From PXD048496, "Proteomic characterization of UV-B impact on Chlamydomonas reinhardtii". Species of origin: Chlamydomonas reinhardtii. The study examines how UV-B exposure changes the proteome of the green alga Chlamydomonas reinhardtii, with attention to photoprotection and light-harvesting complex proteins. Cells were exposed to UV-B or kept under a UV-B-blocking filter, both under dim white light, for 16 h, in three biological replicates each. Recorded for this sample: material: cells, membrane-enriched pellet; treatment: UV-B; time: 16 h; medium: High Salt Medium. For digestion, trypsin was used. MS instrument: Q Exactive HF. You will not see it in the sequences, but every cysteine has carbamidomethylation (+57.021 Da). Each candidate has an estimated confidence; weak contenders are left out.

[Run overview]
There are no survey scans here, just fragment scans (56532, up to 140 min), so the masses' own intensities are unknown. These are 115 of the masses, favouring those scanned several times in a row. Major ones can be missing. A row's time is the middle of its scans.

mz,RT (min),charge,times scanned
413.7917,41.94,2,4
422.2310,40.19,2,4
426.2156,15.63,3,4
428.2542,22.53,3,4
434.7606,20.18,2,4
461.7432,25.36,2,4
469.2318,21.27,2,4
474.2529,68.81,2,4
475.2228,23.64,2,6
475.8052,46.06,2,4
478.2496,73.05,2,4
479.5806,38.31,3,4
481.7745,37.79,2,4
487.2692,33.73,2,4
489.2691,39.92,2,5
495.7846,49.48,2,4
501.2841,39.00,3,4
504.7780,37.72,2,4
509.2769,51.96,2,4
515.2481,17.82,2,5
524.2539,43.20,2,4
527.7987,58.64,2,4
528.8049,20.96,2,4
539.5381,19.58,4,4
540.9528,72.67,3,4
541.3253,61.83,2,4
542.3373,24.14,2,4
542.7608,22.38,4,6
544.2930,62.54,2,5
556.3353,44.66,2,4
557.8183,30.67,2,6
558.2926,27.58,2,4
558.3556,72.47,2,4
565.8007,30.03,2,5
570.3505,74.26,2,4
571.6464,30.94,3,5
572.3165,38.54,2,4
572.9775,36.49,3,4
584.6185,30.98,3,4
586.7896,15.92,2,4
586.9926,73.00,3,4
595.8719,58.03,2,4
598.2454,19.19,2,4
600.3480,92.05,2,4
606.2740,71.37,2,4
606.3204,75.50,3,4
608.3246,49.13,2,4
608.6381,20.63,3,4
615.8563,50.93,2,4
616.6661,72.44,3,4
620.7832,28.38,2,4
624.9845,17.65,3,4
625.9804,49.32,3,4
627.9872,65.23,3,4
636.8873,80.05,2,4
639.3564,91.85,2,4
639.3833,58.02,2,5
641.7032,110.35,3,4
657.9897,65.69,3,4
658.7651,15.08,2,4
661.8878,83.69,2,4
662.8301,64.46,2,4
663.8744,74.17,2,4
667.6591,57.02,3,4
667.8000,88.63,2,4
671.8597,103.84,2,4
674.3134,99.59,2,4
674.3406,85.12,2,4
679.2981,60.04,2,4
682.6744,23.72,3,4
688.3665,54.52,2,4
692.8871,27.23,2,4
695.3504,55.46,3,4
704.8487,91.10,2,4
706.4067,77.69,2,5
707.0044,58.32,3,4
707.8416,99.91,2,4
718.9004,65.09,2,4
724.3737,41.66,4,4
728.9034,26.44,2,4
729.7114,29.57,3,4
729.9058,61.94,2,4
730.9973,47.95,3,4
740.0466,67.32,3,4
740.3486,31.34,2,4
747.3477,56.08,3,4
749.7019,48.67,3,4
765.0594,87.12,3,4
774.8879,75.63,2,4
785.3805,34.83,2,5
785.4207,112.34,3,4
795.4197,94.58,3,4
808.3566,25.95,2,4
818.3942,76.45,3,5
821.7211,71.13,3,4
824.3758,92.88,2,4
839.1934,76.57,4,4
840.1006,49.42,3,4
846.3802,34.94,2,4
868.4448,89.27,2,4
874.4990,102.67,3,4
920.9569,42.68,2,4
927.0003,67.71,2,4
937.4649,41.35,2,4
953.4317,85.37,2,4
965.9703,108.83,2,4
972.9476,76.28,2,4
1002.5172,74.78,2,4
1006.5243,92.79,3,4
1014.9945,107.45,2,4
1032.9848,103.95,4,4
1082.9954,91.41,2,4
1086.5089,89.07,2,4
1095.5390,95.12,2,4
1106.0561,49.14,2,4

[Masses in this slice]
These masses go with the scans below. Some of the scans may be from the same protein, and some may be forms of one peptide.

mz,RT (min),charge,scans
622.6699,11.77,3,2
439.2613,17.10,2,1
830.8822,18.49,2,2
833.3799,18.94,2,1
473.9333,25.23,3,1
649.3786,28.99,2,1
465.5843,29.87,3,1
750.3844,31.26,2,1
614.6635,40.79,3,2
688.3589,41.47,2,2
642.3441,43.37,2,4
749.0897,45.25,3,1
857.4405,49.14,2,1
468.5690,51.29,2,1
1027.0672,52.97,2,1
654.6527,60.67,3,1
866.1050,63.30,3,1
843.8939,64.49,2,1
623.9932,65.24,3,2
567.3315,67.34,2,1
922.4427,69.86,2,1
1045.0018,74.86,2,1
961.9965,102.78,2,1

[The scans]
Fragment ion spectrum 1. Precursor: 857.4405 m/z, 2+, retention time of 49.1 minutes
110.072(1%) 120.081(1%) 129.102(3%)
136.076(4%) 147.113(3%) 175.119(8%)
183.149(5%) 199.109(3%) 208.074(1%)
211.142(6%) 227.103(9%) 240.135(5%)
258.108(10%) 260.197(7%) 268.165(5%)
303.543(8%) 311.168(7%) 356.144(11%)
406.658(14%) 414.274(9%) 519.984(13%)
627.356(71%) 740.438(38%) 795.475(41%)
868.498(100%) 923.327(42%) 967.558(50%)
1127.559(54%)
Fragment ions: Y immonium at 136.076, y1 at 175.119, a2 at 183.149, int. PE-28 at 199.109, b2 at 211.142, int. PE at 227.103, int. PEE at 356.144, y6 at 627.356, y7 at 740.438, y8 at 868.498, y9 at 967.558
Best hit: IPEEDYVQLPANGLR
Certainty: fairly confident

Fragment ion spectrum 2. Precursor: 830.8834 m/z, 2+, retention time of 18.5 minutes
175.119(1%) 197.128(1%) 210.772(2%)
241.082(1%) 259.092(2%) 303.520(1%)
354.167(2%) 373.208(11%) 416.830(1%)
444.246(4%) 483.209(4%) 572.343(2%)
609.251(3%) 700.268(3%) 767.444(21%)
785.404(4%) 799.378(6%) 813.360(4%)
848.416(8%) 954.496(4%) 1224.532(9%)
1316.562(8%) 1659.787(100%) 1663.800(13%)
Fragment ions: a2 at 197.128, b3 at 354.167, y3 at 373.208, y4 at 444.246, b4 at 483.209, y5 at 572.343, b6 at 700.268, b7 at 813.360, y7 at 848.416
Best hit: (-17.03)-QLEECGLM(+15.99)EKAPEK
Certainty: confident

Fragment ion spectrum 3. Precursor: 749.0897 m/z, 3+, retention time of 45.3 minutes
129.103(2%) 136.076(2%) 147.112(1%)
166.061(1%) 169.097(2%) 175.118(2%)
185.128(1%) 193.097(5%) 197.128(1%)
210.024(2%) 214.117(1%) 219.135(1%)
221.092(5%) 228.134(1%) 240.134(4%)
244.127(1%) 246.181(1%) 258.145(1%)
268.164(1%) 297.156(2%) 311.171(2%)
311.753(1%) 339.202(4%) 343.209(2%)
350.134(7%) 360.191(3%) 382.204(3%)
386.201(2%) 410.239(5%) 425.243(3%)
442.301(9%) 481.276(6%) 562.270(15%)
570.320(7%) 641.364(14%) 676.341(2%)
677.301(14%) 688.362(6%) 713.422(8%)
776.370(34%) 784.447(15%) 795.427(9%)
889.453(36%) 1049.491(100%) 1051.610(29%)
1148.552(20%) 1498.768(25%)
Fragment ions: y1-18 at 129.103, y1 at 147.112, b2 at 185.128, int. AAA at 214.117, int. APA at 240.134, int. ATA at 244.127, y2 at 246.181, int. PAV at 268.164, int. APAA at 311.171, b4-18 at 339.202, b5-18 at 410.239, y4 at 442.301, b6-18 at 481.276, b7 at 570.320, b8 at 641.364, y7 at 713.422, y8 at 784.447, b10-18 at 795.427, y11 at 1051.610
Best hit: ALATAAAAATAPAAAPAVAAAEPVVK
Certainty: fairly confident
Probable second peptide in the scan: GYEVCIVDNLCR (2+), giving y1 at 175.118, b2 at 221.092, b3 at 350.134, y5 at 677.301, y6 at 776.370, y7 at 889.453, y8 at 1049.491, y9 at 1148.552

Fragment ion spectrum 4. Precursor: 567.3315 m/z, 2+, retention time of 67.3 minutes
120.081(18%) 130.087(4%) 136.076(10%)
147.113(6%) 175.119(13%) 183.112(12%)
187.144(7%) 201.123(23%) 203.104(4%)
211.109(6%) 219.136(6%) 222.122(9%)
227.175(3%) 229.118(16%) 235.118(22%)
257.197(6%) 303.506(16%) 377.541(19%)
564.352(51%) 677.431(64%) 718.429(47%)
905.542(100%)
Fragment ions: Y immonium at 136.076, y1 at 175.119, a2 at 201.123, b2-18 at 211.109, int. LL at 227.175, b2 at 229.118, y4 at 564.352, y5 at 677.431, y7 at 905.542
Best hit: EVEVIYLLR
Certainty: confident

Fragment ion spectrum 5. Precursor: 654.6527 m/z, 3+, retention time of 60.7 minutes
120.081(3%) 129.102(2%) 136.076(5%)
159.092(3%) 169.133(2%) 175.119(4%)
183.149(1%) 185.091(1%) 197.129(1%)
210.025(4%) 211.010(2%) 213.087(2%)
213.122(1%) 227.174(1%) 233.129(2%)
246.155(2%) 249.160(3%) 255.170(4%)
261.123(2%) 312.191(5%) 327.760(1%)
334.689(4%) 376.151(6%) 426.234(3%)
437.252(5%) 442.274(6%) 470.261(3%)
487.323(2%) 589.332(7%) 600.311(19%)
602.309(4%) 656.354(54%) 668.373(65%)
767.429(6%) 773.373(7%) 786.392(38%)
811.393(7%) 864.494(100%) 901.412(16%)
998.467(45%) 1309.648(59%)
Fragment ions: F immonium at 120.081, Y immonium at 136.076, W immonium at 159.092, y1 at 175.119, int. DP-28 at 185.091, int. DP at 213.087, int. PY-28 at 233.129, int. PY at 261.123, b6-18^2 at 334.689, int. PYD at 376.151, y3 at 437.252, b5 at 589.332, y4 at 600.311, b6-18 at 668.373, y5 at 786.392, y6 at 901.412, y7 at 998.467
Best hit: FKELAPYDPDWYYVR
Certainty: confident

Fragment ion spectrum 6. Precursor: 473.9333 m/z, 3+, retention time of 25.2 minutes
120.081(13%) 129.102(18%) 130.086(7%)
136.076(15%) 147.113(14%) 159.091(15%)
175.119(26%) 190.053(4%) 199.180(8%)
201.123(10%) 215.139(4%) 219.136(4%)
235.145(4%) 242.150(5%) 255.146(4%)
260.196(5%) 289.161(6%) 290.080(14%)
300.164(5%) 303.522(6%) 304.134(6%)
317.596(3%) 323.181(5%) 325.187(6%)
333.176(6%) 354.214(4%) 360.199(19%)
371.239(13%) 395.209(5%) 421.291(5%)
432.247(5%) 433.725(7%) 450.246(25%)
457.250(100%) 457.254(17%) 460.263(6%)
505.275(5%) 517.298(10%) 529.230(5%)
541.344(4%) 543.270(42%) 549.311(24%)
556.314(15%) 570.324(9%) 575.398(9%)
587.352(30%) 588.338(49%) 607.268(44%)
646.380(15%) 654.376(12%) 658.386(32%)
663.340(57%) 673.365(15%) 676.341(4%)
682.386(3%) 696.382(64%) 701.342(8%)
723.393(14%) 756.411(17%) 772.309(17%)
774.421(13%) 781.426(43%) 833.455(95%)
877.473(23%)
Fragment ions: F immonium at 120.081, y1 at 175.119, y3 at 289.161, int. VPAG at 325.187, y4 at 360.199, b5 at 450.246, y5 at 457.250, b6 at 549.311, y6 at 556.314, b7 at 696.382
Best hit: AAAHVVFPAVPAGGR
Certainty: confident

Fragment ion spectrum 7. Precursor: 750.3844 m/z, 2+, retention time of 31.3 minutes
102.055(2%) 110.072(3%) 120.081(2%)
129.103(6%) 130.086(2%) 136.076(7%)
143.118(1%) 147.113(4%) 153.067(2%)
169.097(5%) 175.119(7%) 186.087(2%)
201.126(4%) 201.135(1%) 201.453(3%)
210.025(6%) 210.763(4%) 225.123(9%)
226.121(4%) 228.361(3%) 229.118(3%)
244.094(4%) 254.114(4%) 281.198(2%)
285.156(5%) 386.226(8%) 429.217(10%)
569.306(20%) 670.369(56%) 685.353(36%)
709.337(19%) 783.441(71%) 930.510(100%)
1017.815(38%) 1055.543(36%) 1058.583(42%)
Fragment ions: H immonium at 110.072, F immonium at 120.081, y1 at 175.119, a3 at 226.121, b3 at 254.114, y5 at 569.306, y6 at 670.369, y7 at 783.441, y8 at 930.510, y9 at 1058.583
Best hit: (-17.03)-QAASTQFITHTVGR
Certainty: confident

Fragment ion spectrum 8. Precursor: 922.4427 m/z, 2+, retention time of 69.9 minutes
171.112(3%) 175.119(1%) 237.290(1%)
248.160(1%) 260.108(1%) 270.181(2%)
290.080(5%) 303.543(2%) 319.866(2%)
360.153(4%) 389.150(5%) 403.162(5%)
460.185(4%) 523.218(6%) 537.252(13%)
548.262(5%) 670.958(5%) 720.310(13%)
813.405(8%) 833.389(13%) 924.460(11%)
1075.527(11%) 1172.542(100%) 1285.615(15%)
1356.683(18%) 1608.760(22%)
Fragment ions: b2 at 171.112, y2 at 248.160, int. VC at 260.108, b3 at 270.181, int. CE at 290.080, int. PFD at 360.153, int. VCE at 389.150, int. CEL at 403.162, int. AVCE at 460.185, int. PFDY at 523.218, y5 at 537.252, y7 at 813.405, y10 at 1172.542, y11 at 1285.615
Best hit: VAVCELPFDYISSDTK
Certainty: fairly confident

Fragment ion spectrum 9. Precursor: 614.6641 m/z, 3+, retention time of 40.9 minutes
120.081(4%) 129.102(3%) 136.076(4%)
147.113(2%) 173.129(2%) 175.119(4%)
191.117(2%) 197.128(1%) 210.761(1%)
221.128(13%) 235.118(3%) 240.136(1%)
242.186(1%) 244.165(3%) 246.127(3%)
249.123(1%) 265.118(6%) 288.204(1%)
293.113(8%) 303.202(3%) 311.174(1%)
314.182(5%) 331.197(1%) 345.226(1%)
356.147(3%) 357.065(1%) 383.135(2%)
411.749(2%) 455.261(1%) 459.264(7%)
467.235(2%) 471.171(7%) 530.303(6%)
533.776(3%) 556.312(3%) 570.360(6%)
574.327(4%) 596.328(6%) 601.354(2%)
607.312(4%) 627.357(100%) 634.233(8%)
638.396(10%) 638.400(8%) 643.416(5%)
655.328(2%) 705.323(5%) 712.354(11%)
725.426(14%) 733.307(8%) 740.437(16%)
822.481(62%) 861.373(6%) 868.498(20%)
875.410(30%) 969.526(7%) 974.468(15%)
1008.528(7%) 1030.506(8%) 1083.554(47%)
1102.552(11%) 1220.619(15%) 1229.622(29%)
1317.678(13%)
Relative to scan 1, this peptide measures about 128.10 Da heavier. Shared peaks include scan 1's y1, y6, y7 and y8.
Fragment ions: Y immonium at 136.076, y1 at 175.119, b2 at 242.186, y2 at 288.204, y6^2 at 314.182, y3 at 345.226, int. PEE at 356.147, y4 at 459.264, int. PEED at 471.171, y5 at 530.303, y6 at 627.357, int. PEEDY at 634.233, b6 at 712.354, int. PEEDYV at 733.307, y7 at 740.437, y8 at 868.498, b7 at 875.410, b8 at 974.468, b9 at 1102.552
Best hit: KIPEEDYVQLPANGLR
Certainty: confident

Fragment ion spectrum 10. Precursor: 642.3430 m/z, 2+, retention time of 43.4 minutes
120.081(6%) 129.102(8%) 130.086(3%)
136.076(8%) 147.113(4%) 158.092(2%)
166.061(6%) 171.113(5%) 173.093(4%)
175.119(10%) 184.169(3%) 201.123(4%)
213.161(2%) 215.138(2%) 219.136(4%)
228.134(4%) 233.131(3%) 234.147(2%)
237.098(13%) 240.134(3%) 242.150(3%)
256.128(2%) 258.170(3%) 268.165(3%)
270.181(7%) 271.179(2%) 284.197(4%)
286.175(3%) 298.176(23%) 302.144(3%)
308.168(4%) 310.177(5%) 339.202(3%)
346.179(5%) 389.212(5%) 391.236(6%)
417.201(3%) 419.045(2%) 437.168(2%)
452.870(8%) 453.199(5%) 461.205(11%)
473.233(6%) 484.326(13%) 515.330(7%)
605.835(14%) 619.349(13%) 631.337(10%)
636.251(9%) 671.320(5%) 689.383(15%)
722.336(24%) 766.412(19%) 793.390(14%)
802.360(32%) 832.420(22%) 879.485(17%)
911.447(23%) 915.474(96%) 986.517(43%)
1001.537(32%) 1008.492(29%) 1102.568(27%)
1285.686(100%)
Fragment ions: none made
Best hit: no reliable match

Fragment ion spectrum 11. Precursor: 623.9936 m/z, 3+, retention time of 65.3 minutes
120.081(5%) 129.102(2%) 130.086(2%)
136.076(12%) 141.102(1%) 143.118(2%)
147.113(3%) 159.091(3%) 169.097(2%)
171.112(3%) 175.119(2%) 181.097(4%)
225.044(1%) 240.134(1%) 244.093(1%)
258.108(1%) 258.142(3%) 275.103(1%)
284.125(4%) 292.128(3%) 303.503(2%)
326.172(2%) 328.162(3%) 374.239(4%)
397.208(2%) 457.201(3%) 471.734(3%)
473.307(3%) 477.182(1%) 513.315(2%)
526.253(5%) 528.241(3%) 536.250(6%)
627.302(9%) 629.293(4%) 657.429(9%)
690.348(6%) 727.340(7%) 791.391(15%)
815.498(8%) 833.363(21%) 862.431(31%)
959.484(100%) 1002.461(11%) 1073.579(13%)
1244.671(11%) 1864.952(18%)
Fragment ions: y1-18 at 129.102, y1-17 at 130.086, y1 at 147.113, y4 at 374.239, b6 at 457.201, y5 at 473.307, b7 at 528.241, y7 at 657.429, b9 at 727.340, y9 at 815.498
Best hit: AAGEGAAQAAADASAALVGAVK
Certainty: fairly confident

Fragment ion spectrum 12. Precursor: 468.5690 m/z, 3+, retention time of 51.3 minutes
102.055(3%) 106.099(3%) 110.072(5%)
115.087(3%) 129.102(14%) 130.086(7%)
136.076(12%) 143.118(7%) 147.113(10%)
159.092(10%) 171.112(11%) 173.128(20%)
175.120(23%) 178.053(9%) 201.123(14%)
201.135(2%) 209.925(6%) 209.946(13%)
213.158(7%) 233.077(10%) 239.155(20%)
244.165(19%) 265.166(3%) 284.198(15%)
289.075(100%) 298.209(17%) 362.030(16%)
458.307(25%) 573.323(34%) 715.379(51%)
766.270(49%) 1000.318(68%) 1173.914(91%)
Fragment ions: none made
Best hit: no peptide assigned

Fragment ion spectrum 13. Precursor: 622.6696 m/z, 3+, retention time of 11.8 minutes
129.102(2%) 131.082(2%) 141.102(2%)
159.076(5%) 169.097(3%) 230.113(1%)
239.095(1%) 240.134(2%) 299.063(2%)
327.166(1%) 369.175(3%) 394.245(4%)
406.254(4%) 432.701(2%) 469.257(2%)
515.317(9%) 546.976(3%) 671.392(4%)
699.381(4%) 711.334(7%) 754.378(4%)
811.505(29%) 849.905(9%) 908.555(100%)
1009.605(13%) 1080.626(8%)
Fragment ions: y1-18 at 129.102, a2 at 131.082, int. AP-28 at 141.102, b2 at 159.076, int. AP at 169.097, b3 at 230.113, int. AAP at 240.134, b4 at 327.166, int. PAAE at 369.175, int. PPAK at 394.245, y8^2 at 406.254, y5 at 515.317, y14^2 at 699.381, y8 at 811.505, y9 at 908.555, y10 at 1009.605
Best hit: SAAPAAETSATPPAKPATVK
Certainty: fairly confident

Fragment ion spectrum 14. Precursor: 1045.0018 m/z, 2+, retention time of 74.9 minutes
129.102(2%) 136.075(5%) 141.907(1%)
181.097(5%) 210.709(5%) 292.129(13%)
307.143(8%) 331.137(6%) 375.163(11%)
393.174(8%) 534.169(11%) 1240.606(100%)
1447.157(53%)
Fragment ions: y1-18 at 129.102, Y immonium at 136.075, b2 at 292.129, y2 at 307.143, b3-18 at 375.163, b3 at 393.174, y10 at 1240.606
Best hit: YQTLVEDPFYANDLICK
Certainty: fairly confident

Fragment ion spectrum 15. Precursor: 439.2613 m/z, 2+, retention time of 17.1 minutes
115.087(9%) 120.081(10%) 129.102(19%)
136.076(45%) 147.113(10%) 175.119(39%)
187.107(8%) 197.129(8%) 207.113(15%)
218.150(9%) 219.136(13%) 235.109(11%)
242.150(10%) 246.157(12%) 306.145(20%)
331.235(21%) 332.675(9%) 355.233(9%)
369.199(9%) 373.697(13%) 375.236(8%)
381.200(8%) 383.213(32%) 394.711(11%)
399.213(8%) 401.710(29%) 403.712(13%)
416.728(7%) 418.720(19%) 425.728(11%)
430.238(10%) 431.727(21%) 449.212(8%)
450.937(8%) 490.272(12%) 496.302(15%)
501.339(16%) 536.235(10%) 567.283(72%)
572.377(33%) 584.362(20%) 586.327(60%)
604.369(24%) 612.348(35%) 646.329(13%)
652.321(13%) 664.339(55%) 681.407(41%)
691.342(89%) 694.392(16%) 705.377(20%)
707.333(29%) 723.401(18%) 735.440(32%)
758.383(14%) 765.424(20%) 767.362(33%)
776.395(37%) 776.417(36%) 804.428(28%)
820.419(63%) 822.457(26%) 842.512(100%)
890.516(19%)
Fragment ions: a2 at 115.087, y1-18 at 129.102, Y immonium at 136.076, y1 at 147.113, y2 at 218.150, b3 at 306.145, y3 at 331.235, y5 at 501.339, y6 at 572.377, y7 at 735.440
Best hit: AAYAAVLAK
Certainty: fairly confident

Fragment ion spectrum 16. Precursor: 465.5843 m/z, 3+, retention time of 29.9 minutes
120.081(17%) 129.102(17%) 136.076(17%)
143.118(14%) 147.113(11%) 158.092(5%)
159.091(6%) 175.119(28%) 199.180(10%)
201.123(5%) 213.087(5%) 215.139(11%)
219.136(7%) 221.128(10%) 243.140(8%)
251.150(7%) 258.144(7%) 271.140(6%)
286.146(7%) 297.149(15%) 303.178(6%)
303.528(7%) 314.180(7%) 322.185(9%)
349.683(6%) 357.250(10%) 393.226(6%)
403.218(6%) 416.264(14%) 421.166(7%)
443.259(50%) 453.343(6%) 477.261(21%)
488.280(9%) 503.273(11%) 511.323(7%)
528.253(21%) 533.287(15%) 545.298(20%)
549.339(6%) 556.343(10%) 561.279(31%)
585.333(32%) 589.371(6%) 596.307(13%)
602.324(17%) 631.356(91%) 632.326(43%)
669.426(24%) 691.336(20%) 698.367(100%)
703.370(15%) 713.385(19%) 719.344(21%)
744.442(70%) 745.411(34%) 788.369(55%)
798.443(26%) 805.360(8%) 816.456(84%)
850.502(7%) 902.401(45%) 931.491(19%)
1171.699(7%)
Fragment ions: y1-17 at 158.092, y1 at 175.119, y2-17 at 286.146, y2 at 303.178, int. ALH at 322.185, int. AALH at 393.226, y3 at 416.264, y8^2 at 477.261, y4 at 545.298, b6-18 at 561.279, y5 at 632.326, y6 at 745.411, y7-18 at 798.443, y7 at 816.456
Best hit: EGAALHALSELQR
Certainty: confident

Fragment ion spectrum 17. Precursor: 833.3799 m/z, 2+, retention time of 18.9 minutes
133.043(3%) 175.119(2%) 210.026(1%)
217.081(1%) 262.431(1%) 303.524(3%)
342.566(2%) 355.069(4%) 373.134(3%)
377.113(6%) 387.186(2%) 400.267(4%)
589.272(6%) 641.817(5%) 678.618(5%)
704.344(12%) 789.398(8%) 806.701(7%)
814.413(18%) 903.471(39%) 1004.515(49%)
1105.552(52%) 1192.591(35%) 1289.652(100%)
Fragment ions: C(cam) immonium at 133.043, y1 at 175.119, b2 at 217.081, b3 at 377.113, int. PSTT at 387.186, y7-18 at 814.413, y8 at 903.471, y9 at 1004.515, y10 at 1105.552, y11 at 1192.591, y12 at 1289.652
Best hit: TDCPSTTAPSSTVWR
Certainty: confident

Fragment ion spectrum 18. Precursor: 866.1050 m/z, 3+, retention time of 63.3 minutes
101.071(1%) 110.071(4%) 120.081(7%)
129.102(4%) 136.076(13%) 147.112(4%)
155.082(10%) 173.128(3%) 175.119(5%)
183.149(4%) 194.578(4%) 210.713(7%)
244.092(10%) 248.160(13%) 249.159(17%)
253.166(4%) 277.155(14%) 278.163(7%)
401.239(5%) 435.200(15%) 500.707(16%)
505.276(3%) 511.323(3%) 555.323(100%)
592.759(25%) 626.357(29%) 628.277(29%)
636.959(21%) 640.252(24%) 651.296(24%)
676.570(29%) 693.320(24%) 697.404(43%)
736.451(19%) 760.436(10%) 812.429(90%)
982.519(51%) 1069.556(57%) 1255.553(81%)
Fragment ions: H immonium at 110.071, Y immonium at 136.076, y1 at 175.119, a2 at 249.159, b2 at 277.155, y5^2 at 278.163, b10-17^2 at 500.707, y5 at 555.323, b13-18^2 at 592.759, y6 at 626.357, b14^2 at 651.296, y7 at 697.404, y8 at 812.429, y10 at 982.519, y11 at 1069.556
Best hit: YLSAASN(+0.98)GDHGAGVLLSAVDAAPPVSR
Certainty: fairly confident

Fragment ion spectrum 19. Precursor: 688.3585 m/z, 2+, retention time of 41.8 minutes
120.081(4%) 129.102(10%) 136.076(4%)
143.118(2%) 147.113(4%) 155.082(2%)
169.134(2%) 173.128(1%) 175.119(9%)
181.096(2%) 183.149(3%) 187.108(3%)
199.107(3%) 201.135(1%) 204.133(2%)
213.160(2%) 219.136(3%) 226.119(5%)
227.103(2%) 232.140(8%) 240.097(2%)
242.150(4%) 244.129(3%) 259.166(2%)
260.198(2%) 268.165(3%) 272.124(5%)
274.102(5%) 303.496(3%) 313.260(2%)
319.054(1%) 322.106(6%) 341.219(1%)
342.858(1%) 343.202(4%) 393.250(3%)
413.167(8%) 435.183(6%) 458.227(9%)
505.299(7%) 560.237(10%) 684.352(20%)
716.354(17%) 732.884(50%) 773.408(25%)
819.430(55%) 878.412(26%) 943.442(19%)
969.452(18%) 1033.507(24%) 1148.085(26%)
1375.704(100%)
Fragment ions: F immonium at 120.081, y1-18 at 129.102, y1 at 147.113, a2 at 187.108, y2 at 260.198, int. VPA at 268.165, b3 at 343.202, int. PAED at 413.167, b4 at 458.227, int. PAEDF at 560.237, y7 at 819.430, b9 at 969.452, y9 at 1033.507
Best hit: (+27.99)-SVKDVPAEDFIK
Certainty: leaning
Runners-up: SVK(+27.99)DVPAEDFIK (doubtful)
The site of the modification is ambiguous.

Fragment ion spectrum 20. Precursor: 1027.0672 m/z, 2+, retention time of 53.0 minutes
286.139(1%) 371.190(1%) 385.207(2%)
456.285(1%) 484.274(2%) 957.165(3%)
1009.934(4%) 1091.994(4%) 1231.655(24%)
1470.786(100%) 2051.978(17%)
Fragment ions: b3 at 286.139, int. GDVV at 371.190, b4 at 385.207, b5 at 484.274, y12 at 1231.655, y15 at 1470.786
Best hit: LGDVVVPAAPSQVSTSVSAIR
Certainty: fairly confident

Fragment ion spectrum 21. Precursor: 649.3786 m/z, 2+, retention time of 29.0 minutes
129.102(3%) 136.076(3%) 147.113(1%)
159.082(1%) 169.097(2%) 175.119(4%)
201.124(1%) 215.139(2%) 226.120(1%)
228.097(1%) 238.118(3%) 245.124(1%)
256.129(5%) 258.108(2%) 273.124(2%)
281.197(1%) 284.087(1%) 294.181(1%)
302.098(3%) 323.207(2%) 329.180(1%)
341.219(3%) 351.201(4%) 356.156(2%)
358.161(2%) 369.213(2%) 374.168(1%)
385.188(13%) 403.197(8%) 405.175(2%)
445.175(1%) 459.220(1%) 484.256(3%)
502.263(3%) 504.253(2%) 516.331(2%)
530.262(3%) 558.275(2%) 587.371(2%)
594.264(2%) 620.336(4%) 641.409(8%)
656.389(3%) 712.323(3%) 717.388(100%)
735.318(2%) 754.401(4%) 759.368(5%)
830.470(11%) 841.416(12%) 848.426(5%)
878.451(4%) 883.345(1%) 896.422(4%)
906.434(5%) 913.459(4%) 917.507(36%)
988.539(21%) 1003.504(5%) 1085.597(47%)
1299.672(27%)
Fragment ions: int. PA at 169.097, y1 at 175.119, int. SL at 201.124, int. PAS-18 at 238.118, int. PAS at 256.129, int. LPAS at 369.213, y6 at 620.336, y7 at 717.388, y8 at 830.470, y9 at 917.507, y10 at 988.539, y11 at 1085.597
Best hit: VLPASLPSTVSAR
Certainty: confident

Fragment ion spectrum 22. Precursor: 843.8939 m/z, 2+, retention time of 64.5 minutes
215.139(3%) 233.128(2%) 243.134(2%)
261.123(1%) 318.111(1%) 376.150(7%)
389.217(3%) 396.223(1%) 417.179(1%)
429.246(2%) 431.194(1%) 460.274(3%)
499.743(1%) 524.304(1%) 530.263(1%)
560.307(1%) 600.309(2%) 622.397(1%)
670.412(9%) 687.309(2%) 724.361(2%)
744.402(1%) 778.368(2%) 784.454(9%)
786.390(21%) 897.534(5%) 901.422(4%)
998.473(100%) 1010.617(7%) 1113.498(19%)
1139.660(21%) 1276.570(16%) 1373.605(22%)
Compared with scan 5, this peptide measures about 275.16 Da lighter. Shared peaks include that scan's y4, y5, y6 and y7.
Fragment ions: a2 at 215.139, int. PY-28 at 233.128, b2 at 243.134, int. PY at 261.123, int. PYD at 376.150, y7^2 at 499.743, y4 at 600.309, y10^2 at 687.309, y5 at 786.390, y6 at 901.422, y7 at 998.473, y8 at 1113.498, y9 at 1276.570, y10 at 1373.605
Best hit: ELAPYDPDWYYVR
Certainty: confident
Probable second peptide in the scan: ISM(+15.99)TVELINPIAIEK (2+), giving y4 at 460.274, y6 at 670.412, y7 at 784.454, y8 at 897.534, y9 at 1010.617, y10 at 1139.660

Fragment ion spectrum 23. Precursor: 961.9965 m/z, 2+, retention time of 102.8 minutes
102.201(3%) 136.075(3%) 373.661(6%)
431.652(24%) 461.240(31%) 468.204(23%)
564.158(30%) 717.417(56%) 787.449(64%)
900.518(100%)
Fragment ions: y5 at 461.240, b4 at 468.204, y9 at 787.449, y10 at 900.518
Best hit: (-17.03)-QLQDENAQLLAALAGAASR
Certainty: tentative

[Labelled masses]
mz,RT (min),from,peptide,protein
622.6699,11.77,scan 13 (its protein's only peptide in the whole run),SAAPAAETSATPPAKPATVK,Uncharacterized protein (A0A2K3D240) (rests on one peptide)
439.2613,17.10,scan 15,AAYAAVLAK,SAP domain-containing protein (A0A0M5MUP5)
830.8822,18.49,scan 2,(-17.03)-QLEECGLM(+15.99)EKAPEK,Small ribosomal subunit protein eS19 (A8I403)
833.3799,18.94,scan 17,TDCPSTTAPSSTVWR,Uncharacterized protein (A8HP72)
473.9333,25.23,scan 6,AAAHVVFPAVPAGGR,SAP domain-containing protein (A0A0M5MUP5)
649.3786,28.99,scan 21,VLPASLPSTVSAR,SAP domain-containing protein (A0A0M5MUP5)
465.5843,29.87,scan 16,EGAALHALSELQR,SAP domain-containing protein (A0A0M5MUP5)
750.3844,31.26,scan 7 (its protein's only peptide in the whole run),(-17.03)-QAASTQFITHTVGR,Uncharacterized protein (A8J1W1) (rests on one peptide)
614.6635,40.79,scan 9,KIPEEDYVQLPANGLR,peptidylprolyl isomerase (A0A2K3DCA6)
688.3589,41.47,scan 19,(+27.99)-SVKDVPAEDFIK (site uncertain),Small ribosomal subunit protein eS19 (A8I403)
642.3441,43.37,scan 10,not assigned,-
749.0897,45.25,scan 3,ALATAAAAATAPAAAPAVAAAEPVVK,Uncharacterized protein (A8JC54)
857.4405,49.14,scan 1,IPEEDYVQLPANGLR,peptidylprolyl isomerase (A0A2K3DCA6)
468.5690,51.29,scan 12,not assigned,-
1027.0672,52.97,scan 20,LGDVVVPAAPSQVSTSVSAIR,Peptidase M50 domain-containing protein (A8J375)
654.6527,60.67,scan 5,FKELAPYDPDWYYVR,Small ribosomal subunit protein eS19 (A8I403)
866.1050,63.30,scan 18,YLSAASN(+0.98)GDHGAGVLLSAVDAAPPVSR,SAP domain-containing protein (A0A0M5MUP5)
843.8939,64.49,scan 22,ELAPYDPDWYYVR,Small ribosomal subunit protein eS19 (A8I403)
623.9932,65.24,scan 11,AAGEGAAQAAADASAALVGAVK,Uncharacterized protein (A0A2K3DRY6)
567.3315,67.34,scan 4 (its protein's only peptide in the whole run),EVEVIYLLR,chorismate mutase (A8J7L1) (rests on one peptide)
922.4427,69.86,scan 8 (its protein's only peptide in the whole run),VAVCELPFDYISSDTK,glutathione-disulfide reductase (A0A2K3DEK4) (rests on one peptide)
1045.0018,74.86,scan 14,YQTLVEDPFYANDLICK,Uncharacterized protein (A8HP72)
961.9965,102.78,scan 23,(-17.03)-QLQDENAQLLAALAGAASR (uncertain),"Uncharacterized protein (A8JC54), if the peptide is right"

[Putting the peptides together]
- Scans 1 and 9: 2 peptides of peptidylprolyl isomerase (CHLRE_10g466850v5, A0A2K3DCA6). These scans cover residues 19-34 of its 170 residues.
- Scans 2, 5, 19 and 22: 4 peptides of Small ribosomal subunit protein eS19 (CHLRE_02g106600v5, A8I403). These scans cover residues 8-19, 45-59 and 110-123 of its 150 residues.
- Scans 6, 15, 16, 18 and 21: 5 peptides of SAP domain-containing protein (CHLRE_15g635650v5, A0A0M5MUP5). These scans cover residues 823-837, 950-958, 1146-1158, 1268-1294 and 2146-2158 of its 2794 residues.
- Scans 14 and 17: 2 peptides of Uncharacterized protein (CHLRE_01g010400v5, A8HP72). These scans cover residues 45-61 and 74-88 of its 187 residues.